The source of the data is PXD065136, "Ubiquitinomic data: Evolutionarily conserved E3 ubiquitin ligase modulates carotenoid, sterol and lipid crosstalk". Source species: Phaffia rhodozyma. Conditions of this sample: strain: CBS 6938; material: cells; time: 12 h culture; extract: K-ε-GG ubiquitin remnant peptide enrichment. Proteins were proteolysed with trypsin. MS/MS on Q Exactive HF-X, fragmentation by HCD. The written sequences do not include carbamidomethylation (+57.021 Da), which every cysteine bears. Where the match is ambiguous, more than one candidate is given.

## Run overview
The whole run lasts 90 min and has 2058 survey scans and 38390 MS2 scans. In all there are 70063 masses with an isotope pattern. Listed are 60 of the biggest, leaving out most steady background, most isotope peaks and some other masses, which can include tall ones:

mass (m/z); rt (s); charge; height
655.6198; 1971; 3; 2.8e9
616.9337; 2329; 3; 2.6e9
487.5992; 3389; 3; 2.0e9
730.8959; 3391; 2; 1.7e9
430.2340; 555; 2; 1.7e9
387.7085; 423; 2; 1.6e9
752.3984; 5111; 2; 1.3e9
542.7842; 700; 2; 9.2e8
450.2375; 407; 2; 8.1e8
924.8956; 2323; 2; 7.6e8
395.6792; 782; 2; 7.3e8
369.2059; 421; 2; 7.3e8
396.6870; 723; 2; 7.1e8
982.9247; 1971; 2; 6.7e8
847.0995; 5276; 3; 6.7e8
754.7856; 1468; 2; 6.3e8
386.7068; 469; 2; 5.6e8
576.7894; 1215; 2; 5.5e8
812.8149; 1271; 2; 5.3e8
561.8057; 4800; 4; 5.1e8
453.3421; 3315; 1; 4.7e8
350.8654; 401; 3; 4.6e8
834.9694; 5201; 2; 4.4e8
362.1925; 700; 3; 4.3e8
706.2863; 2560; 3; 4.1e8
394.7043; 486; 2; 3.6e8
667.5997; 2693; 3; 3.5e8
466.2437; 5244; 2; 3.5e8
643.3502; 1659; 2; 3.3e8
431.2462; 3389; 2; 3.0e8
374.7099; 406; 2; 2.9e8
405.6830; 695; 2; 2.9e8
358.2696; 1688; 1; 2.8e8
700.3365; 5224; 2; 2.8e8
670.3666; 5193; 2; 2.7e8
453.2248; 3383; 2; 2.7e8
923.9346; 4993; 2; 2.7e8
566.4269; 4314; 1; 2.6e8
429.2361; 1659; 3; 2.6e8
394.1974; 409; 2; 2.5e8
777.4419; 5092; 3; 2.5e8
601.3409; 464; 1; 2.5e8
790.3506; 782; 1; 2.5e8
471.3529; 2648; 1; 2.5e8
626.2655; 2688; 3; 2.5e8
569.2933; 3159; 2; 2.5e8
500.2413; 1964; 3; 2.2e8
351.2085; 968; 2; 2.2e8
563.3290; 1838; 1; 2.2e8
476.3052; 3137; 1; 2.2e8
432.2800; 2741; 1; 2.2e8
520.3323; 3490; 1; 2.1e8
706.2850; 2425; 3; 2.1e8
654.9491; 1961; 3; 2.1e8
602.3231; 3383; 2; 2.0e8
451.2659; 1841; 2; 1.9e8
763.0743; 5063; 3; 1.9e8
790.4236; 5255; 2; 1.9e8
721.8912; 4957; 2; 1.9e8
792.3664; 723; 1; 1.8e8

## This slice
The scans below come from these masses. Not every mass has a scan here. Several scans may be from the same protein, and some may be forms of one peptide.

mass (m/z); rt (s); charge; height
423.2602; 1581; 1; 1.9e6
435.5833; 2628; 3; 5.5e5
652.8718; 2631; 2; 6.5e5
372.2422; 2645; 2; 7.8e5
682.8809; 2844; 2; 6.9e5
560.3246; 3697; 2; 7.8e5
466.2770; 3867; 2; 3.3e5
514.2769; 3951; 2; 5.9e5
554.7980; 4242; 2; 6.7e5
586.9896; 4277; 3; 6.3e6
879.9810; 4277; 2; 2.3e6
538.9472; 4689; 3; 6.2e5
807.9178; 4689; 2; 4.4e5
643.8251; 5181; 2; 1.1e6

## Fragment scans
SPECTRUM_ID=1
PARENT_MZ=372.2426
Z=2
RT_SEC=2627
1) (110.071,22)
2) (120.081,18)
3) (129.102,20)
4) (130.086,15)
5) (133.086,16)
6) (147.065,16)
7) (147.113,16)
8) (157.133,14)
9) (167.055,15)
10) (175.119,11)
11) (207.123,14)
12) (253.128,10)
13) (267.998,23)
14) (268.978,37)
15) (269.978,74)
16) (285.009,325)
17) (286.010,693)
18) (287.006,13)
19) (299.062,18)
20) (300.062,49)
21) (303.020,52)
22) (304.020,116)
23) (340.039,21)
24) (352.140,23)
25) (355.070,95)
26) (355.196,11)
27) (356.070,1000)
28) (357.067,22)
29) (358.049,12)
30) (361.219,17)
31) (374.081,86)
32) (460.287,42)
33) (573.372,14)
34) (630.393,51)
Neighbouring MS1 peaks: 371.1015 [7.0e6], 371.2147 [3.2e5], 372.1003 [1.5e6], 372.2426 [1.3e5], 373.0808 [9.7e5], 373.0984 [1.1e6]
Peak labels:
y1 175.12
y3 361.22
y4 460.29
y5 573.37
y6 630.39
Peptide call: LGIVSVR
Estimated probability: 90%
Protein: Nucleolar protein 58 (A0A0F7SHJ1, Phaffia rhodozyma)

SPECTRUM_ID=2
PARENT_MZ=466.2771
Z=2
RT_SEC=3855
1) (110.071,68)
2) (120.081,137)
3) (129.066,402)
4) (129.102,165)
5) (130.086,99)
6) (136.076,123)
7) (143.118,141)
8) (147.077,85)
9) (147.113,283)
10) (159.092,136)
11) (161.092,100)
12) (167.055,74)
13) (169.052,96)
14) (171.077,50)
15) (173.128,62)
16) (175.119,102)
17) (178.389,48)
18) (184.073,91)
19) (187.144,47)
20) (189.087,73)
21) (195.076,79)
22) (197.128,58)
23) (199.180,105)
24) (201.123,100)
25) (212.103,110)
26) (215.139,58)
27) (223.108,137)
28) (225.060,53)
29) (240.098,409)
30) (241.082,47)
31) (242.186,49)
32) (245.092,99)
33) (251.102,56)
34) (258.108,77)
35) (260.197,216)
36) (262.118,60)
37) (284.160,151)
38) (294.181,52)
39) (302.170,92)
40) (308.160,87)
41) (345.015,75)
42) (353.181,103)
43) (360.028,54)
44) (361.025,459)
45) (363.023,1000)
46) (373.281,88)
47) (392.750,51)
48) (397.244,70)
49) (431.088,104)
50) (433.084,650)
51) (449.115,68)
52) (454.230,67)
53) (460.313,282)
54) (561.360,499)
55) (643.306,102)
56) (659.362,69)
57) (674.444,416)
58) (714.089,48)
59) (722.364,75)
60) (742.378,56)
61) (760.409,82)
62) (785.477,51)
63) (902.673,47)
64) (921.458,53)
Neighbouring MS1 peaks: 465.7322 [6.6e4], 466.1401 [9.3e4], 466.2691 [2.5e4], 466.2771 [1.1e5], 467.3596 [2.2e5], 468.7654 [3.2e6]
Peak labels:
y1-H2O 129.10
y1-NH3 130.09
y1 147.11
b2-H2O 240.10
b2-NH3 241.08
y2-H2O 242.19
b2 258.11
y2 260.20
int. LTS-H2O 284.16
int. LTS 302.17
b3-H2O 353.18
y3 373.28
y7-H2O++ 392.75
b4-H2O 454.23
y4 460.31
y5 561.36
y6 674.44
y7-NH3 785.48
Peptide call: EQLTSLLK
Estimated probability: 99%
Protein: Nucleolar protein 58 (A0A0F7SHJ1, Phaffia rhodozyma)

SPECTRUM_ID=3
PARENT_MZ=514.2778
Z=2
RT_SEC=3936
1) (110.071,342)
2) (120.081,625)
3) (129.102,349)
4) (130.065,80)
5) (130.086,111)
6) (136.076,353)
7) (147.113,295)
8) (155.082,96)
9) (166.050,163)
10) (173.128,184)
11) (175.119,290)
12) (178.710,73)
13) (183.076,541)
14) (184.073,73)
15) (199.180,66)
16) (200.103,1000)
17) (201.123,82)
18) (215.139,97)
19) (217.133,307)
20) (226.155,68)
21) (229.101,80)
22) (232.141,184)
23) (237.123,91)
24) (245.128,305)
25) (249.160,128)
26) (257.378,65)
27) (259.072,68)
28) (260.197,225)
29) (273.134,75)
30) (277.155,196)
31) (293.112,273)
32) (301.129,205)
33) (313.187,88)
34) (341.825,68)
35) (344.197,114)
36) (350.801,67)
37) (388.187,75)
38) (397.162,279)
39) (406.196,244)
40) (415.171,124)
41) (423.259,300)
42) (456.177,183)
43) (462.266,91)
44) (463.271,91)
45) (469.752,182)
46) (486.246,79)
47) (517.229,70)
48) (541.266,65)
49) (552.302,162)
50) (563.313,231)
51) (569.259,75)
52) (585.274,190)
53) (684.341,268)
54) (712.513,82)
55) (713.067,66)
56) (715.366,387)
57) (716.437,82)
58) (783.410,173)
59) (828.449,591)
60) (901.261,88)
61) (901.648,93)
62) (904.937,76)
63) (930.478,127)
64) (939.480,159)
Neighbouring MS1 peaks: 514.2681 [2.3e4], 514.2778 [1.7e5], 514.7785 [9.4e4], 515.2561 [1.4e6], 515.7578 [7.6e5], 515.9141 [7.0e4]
Peak labels:
y1-H2O 129.10
y1-NH3 130.09
imm. Y 136.08
y1 147.11
b2-NH3 183.08
b2 200.10
y2 260.20
b3 313.19
int. LYE-H2O 388.19
int. LYE 406.20
y3 423.26
int. YEY 456.18
y7-H2O++ 469.75
y4 552.30
int. LYEY 569.26
y5 715.37
y6 828.45
y7-NH3 939.48
Peptide call: AQLYEYLK
Estimated probability: 99%
Protein: Nucleolar protein 58 (A0A0F7SHJ1, Phaffia rhodozyma)

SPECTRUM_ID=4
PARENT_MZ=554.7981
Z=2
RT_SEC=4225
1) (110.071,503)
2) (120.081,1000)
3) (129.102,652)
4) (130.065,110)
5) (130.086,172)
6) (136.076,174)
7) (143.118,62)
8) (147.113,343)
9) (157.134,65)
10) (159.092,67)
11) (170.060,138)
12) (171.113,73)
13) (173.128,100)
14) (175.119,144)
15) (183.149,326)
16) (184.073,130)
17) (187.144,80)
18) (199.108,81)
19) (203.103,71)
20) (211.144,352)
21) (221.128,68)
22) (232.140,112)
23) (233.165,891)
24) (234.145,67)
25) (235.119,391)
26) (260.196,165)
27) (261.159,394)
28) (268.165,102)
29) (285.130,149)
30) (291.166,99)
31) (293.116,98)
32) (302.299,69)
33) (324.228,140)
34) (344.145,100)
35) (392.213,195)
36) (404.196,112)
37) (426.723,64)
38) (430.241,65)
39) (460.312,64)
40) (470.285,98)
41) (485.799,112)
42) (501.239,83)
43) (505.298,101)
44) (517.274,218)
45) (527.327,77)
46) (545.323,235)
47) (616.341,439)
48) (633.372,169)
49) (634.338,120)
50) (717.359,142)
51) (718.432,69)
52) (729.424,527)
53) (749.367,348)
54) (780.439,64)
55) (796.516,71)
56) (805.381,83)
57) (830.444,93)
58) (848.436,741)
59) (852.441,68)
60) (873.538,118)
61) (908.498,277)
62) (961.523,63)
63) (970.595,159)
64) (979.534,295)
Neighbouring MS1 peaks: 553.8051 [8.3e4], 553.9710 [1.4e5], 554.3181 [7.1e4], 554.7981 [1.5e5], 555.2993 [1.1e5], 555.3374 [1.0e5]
Peak labels:
imm. F 120.08
y1-H2O 129.10
y1-NH3 130.09
y1 147.11
a2 233.17
y2 234.15
b2 261.16
y3 291.17
int. VDE 344.15
y4 392.21
y5 505.30
y6 634.34
y7 749.37
y8 848.44
y9 961.52
Peptide call: FLVDEITGSK
Estimated probability: 99%
Protein: Nucleolar protein 58 (A0A0F7SHJ1, Phaffia rhodozyma)
Looks chimeric with: GLPIIVSTPGR (2+), giving b2 171.11, y1 175.12, y2 232.14, b3 268.17, y4 430.24, y5 517.27, y6 616.34, y7 729.42

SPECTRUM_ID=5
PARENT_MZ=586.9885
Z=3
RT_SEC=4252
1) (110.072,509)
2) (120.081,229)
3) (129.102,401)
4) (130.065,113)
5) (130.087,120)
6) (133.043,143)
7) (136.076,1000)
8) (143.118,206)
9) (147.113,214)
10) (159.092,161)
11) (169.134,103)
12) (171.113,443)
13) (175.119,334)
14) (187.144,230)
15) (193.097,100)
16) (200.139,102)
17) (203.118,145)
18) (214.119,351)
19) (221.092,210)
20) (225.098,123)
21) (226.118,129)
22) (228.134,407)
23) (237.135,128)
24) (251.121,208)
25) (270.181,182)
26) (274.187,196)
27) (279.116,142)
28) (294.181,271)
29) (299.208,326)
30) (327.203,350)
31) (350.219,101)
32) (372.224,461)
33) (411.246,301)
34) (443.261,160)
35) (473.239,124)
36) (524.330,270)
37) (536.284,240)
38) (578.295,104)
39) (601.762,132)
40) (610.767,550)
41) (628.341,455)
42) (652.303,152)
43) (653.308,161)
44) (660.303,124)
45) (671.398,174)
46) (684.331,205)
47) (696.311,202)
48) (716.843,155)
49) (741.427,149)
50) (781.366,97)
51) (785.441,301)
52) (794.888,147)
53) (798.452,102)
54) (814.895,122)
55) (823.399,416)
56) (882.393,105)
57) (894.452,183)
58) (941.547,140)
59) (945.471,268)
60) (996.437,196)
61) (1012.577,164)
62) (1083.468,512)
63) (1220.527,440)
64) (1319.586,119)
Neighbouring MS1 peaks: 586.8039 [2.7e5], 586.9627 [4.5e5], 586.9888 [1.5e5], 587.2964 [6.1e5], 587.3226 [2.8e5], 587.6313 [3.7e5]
Peak labels:
imm. H 110.07
y1-H2O 129.10
y1-NH3 130.09
imm. Y 136.08
y1 147.11
a2 193.10
b2 221.09
y3 372.22
y4 443.26
y6 628.34
y7 741.43
y15++ 798.45
y9 941.55
y10 1012.58
Peptide call: YGLIYHASLIGQAPQK
Estimated probability: 99%
Protein: Nucleolar protein 58 (A0A0F7SHJ1, Phaffia rhodozyma)

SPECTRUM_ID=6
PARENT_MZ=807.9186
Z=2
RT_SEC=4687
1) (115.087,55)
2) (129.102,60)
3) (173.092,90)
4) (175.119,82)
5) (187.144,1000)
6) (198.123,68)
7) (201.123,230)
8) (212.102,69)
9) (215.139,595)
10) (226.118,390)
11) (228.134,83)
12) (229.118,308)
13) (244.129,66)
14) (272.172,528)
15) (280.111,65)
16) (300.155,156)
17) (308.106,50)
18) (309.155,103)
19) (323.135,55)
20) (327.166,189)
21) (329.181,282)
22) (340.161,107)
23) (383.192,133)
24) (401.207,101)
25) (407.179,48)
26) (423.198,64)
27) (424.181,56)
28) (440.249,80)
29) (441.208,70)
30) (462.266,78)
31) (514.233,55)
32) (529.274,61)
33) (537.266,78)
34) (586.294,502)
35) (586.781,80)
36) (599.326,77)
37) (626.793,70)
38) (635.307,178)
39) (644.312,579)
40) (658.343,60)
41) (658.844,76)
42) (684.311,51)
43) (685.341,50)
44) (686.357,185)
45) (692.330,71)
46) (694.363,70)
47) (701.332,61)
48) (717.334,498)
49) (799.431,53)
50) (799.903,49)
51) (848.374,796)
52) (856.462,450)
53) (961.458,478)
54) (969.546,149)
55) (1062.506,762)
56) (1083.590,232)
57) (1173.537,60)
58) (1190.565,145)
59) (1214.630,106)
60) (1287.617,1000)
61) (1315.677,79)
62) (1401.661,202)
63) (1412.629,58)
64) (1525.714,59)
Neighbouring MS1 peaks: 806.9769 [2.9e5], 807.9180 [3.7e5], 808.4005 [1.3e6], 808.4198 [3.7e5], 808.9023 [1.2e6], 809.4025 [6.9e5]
Peak labels:
y1 175.12
a2 201.12
b2 229.12
b3 300.16
b4-H2O 383.19
b4 401.21
y4 462.27
b5-H2O 514.23
y5 599.33
y12++ 658.34
y12++ isotope 658.84
y13-NH3++ 685.34
y6 686.36
y8 856.46
y9 969.55
y10 1083.59
y11 1214.63
y12 1315.68
Peptide call: DLATMNLGLSHSLSR
Estimated probability: 99%
Protein: Nucleolar protein 58 (A0A0F7SHJ1, Phaffia rhodozyma)

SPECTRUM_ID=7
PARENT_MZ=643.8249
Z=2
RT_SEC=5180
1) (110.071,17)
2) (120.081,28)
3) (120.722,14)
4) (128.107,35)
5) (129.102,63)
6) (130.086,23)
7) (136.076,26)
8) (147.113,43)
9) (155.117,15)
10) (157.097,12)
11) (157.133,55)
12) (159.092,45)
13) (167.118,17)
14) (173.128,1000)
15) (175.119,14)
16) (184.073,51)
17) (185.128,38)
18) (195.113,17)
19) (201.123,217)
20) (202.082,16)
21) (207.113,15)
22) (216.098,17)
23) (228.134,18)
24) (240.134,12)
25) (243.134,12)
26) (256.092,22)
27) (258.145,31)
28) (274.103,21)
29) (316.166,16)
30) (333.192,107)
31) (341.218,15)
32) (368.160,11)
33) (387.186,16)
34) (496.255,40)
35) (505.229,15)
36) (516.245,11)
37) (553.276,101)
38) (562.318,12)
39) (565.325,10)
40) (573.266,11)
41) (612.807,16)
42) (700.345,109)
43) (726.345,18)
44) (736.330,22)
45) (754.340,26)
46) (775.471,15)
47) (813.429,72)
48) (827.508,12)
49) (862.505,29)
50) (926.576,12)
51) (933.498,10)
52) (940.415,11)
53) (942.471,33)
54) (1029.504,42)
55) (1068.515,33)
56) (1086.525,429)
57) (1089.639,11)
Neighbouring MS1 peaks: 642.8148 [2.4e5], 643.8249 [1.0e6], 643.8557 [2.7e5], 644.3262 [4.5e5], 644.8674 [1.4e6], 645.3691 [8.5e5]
Peak labels:
imm. F 120.08
y1-H2O 129.10
y1-NH3 130.09
imm. Y 136.08
y1 147.11
int. VG 157.10
imm. W 159.09
a2 173.13
b2 201.12
b3-H2O 240.13
int. EL 243.13
int. GSE-H2O 256.09
b3 258.15
int. GSE 274.10
y2-NH3 316.17
y2 333.19
int. FGY 368.16
int. GSEL 387.19
y3 496.26
y4 553.28
y5 700.35
y6 813.43
y7 942.47
y8 1029.50
y9-H2O 1068.52
y9 1086.53
Peptide call: TVGSELFGYWK
Estimated probability: 99%
Protein: Soluble epoxide hydrolase (A0A0F7SPE2, Phaffia rhodozyma)

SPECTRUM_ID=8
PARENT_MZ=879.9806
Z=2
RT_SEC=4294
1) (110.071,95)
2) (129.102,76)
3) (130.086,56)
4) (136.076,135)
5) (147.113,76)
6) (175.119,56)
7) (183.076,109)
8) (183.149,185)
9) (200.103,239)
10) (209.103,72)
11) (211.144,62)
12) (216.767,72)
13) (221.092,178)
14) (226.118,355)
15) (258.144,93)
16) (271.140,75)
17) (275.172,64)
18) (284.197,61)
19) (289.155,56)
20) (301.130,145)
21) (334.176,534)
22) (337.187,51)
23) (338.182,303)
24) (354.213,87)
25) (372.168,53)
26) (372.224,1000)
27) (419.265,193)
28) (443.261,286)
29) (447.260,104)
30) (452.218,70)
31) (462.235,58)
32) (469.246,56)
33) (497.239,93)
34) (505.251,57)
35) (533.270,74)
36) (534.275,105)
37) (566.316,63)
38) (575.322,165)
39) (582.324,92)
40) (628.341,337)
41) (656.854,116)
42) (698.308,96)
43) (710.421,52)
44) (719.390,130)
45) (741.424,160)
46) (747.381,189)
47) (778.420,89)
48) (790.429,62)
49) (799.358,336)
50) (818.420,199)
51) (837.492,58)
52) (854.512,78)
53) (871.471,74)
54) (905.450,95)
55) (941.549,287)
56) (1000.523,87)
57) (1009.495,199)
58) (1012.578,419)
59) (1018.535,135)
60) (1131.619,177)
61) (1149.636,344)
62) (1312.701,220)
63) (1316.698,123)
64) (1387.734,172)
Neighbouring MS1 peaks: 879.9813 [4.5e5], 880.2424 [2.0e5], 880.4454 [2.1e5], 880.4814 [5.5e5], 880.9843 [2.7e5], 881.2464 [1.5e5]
The same neutral mass as scan 5, at another charge. Shared peaks include that scan's b2, y1, y3, y4, y6, y7, y9 and y10.
Peak labels:
imm. H 110.07
y1-H2O 129.10
y1-NH3 130.09
imm. Y 136.08
y1 147.11
int. QA 200.10
int. HA 209.10
b2 221.09
int. PQ 226.12
y2-NH3 258.14
y2 275.17
int. GLI 284.20
int. YH 301.13
b3 334.18
y3-H2O 354.21
int. YHA 372.17
y3 372.22
a4 419.27
y4 443.26
b4 447.26
b10++ 566.32
y11++ 575.32
y6 628.34
y12++ 656.85
a6 719.39
y7 741.42
b6 747.38
a7 790.43
b7 818.42
y8 854.51
precursor-NH3++ 871.47
b8 905.45
y9 941.55
b9-H2O 1000.52
y10 1012.58
b9 1018.54
b10 1131.62
y11 1149.64
y12 1312.70
b12 1316.70
b13 1387.73
Peptide call: YGLIYHASLIGQAPQK
Estimated probability: 99%
Protein: Nucleolar protein 58 (A0A0F7SHJ1, Phaffia rhodozyma)

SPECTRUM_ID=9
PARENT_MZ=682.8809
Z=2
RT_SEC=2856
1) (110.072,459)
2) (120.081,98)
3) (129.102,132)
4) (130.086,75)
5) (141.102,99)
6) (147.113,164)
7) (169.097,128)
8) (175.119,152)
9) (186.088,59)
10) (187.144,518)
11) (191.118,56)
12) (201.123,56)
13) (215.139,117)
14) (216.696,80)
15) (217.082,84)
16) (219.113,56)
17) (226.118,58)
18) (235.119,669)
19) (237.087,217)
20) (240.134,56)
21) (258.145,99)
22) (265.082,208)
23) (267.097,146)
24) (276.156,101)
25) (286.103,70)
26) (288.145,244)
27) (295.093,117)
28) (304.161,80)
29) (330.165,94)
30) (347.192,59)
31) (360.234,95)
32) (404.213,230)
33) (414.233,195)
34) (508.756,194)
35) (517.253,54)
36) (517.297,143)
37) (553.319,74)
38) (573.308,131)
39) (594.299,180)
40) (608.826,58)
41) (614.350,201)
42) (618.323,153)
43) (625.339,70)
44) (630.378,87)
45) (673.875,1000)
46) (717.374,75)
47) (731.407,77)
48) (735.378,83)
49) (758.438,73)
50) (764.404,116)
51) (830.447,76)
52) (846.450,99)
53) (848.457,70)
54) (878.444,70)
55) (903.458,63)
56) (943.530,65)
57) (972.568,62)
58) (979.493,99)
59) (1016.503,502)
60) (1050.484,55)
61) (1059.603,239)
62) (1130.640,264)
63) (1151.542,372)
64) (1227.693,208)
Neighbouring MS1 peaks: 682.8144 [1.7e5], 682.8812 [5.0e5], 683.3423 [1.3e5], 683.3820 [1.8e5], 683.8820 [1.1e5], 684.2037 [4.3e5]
Peak labels:
imm. H 110.07
y1-H2O 129.10
y1-NH3 130.09
int. PA-CO 141.10
y1 147.11
int. PA 169.10
int. TI-CO 187.14
int. TI 215.14
b2 235.12
y2-H2O 258.15
y2 276.16
b3-H2O 288.15
b6++ 304.16
y3-NH3 330.17
y3 347.19
y4 404.21
y5 517.30
y12++ 614.35
y6 630.38
precursor-H2O++ 673.88
b7-H2O 717.37
b7 735.38
y7 758.44
b8-H2O 830.45
b8 848.46
b9-H2O 943.53
y9 972.57
y10 1059.60
y11 1130.64
y12 1227.69
Peptide call: HPASTIQILGAEK
Estimated probability: 99%
Protein: Nucleolar protein 58 (A0A0F7SHJ1, Phaffia rhodozyma)

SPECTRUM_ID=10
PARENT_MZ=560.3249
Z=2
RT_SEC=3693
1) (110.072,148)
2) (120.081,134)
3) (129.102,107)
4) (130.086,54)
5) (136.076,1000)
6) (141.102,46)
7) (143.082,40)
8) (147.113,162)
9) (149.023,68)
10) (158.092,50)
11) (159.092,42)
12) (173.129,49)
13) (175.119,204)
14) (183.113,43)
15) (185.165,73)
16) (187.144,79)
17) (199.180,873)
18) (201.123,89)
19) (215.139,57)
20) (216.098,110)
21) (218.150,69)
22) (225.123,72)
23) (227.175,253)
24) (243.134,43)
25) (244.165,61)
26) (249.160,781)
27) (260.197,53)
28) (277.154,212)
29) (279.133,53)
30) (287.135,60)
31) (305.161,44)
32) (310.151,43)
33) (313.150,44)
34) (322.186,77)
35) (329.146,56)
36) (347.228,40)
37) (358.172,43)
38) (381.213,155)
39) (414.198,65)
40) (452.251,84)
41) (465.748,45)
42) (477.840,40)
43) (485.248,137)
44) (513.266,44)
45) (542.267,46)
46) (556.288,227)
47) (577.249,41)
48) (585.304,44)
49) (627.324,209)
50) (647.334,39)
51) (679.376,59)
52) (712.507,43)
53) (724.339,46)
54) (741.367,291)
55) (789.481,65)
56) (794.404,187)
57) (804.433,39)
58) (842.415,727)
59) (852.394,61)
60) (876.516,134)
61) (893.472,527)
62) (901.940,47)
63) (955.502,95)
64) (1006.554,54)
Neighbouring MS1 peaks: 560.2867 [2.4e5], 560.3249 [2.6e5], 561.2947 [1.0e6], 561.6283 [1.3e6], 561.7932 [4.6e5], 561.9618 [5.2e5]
Peak labels:
y1-H2O 129.10
y1-NH3 130.09
imm. Y 136.08
y1 147.11
a2 199.18
y2-NH3 201.12
y2 218.15
b2 227.18
int. VDN 329.15
y3 381.21
int. DNLA 414.20
y4 452.25
y6 679.38
y7 794.40
y8 893.47
y9 1006.55
Peptide call: IIVDNLAYAK
Estimated probability: 99%
Protein: Nucleolar protein 58 (A0A0F7SHJ1, Phaffia rhodozyma)
Looks chimeric with: YLTNAAYFR (2+), giving y1 175.12, b2 277.15, y2 322.19, y3 485.25, y4 556.29, y5 627.32, y6 741.37, y7 842.42, y8 955.50

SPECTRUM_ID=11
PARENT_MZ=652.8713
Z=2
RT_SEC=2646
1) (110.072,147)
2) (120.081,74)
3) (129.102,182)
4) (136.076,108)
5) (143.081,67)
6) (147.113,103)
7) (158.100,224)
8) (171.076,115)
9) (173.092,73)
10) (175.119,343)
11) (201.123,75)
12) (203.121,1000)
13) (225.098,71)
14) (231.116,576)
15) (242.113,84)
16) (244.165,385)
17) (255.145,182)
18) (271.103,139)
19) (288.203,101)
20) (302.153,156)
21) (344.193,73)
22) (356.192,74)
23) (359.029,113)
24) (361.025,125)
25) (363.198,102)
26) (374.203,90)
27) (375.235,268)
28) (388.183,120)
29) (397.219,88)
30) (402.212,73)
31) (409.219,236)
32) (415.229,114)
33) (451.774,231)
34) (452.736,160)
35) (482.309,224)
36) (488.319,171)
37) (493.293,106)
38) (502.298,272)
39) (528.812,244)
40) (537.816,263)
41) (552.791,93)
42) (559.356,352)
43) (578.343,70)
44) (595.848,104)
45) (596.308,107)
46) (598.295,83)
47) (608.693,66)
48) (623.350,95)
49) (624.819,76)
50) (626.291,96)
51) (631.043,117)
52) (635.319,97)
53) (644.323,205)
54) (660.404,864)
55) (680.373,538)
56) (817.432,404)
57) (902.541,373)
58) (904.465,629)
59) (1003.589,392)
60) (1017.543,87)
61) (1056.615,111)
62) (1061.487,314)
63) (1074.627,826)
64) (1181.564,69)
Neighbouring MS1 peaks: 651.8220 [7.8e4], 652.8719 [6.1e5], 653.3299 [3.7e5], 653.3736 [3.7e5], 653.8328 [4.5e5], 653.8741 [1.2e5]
Peak labels:
int. AT 173.09
y1 175.12
int. LS 201.12
a2 203.12
b2 231.12
y2 288.20
b3 302.15
int. TK(+114.04) 344.19
y3 375.24
int. ATK(+114.04)-H2O 397.22
b7++ 409.22
int. ATK(+114.04) 415.23
y7++ 451.77
y4 488.32
y8-H2O++ 493.29
y8++ 502.30
y9-H2O++ 528.81
y9++ 537.82
y5 559.36
y10-H2O++ 578.34
y6 660.40
y7 902.54
y8 1003.59
b9 1017.54
y9-H2O 1056.62
y9 1074.63
Peptide call: MVATK(+114.04)TALSIR
Estimated probability: 99%
Protein: Nucleolar protein 58 (A0A0F7SHJ1, Phaffia rhodozyma)
Looks chimeric with: GGSSLSHGFLTSR (2+), giving y3 363.20, y5 623.35, b7 626.29, y6 680.37, y7 817.43, y8 904.47

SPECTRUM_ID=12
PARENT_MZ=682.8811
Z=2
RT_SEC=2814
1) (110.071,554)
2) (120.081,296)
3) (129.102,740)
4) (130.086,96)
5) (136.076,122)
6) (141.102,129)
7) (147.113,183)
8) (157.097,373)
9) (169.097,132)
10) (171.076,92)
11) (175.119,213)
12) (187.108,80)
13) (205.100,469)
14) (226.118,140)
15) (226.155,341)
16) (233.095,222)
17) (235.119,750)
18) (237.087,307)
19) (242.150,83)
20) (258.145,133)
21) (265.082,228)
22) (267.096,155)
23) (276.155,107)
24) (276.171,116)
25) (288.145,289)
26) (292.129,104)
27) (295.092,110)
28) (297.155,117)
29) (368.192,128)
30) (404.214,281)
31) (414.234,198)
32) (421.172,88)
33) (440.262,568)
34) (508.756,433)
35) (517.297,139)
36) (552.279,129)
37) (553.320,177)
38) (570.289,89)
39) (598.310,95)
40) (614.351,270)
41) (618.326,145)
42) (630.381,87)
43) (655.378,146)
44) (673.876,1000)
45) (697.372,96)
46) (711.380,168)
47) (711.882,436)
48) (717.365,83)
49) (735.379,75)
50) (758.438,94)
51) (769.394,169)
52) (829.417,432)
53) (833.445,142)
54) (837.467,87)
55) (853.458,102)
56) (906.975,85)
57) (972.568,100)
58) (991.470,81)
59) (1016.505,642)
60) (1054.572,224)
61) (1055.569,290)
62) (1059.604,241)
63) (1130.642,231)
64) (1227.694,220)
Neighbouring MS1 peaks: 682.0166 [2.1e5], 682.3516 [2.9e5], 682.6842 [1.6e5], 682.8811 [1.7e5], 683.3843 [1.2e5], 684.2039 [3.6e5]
The same precursor as scan 9. Recurring here: scan 9's y5, y6, y7, y9, y10, y11, y12 and y12++.
Peak labels:
imm. H 110.07
y1-H2O 129.10
y1-NH3 130.09
y1 147.11
b2 235.12
int. LGA 242.15
y2-H2O 258.15
y2 276.16
b3-H2O 288.15
b7++ 368.19
y4 404.21
y5 517.30
y12++ 614.35
y6 630.38
precursor-H2O++ 673.88
b7-H2O 717.37
b7 735.38
y7 758.44
y9 972.57
y10 1059.60
y11 1130.64
y12 1227.69
Peptide call: HPASTIQILGAEK
Estimated probability: 99%
Protein: Nucleolar protein 58 (A0A0F7SHJ1, Phaffia rhodozyma)

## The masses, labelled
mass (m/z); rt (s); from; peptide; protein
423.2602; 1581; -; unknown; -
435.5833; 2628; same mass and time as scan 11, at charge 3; MVATK(+114.04)TALSIR; Nucleolar protein 58 (A0A0F7SHJ1)
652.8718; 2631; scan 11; MVATK(+114.04)TALSIR; Nucleolar protein 58 (A0A0F7SHJ1)
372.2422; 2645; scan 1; LGIVSVR; Nucleolar protein 58 (A0A0F7SHJ1)
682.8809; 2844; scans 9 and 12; HPASTIQILGAEK; Nucleolar protein 58 (A0A0F7SHJ1)
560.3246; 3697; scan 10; IIVDNLAYAK; Nucleolar protein 58 (A0A0F7SHJ1)
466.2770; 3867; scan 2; EQLTSLLK; Nucleolar protein 58 (A0A0F7SHJ1)
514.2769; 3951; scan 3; AQLYEYLK; Nucleolar protein 58 (A0A0F7SHJ1)
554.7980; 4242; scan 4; FLVDEITGSK; Nucleolar protein 58 (A0A0F7SHJ1)
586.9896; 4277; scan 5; YGLIYHASLIGQAPQK; Nucleolar protein 58 (A0A0F7SHJ1)
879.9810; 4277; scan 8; YGLIYHASLIGQAPQK; Nucleolar protein 58 (A0A0F7SHJ1)
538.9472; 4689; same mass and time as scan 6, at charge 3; DLATMNLGLSHSLSR; Nucleolar protein 58 (A0A0F7SHJ1)
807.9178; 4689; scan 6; DLATMNLGLSHSLSR; Nucleolar protein 58 (A0A0F7SHJ1)
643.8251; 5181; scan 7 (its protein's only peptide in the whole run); TVGSELFGYWK; Soluble epoxide hydrolase (A0A0F7SPE2) (rests on one peptide)

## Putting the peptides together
- Scans 1, 2, 3, 4, 5, 6, 8, 9, 10, 11 and 12: 9 peptides of Nucleolar protein 58 (A0A0F7SHJ1, Phaffia rhodozyma). These scans cover residues 74-83, 128-135, 141-155, 204-213, 276-283, 318-330, 345-360, 368-378 and 415-421 of its 538 residues.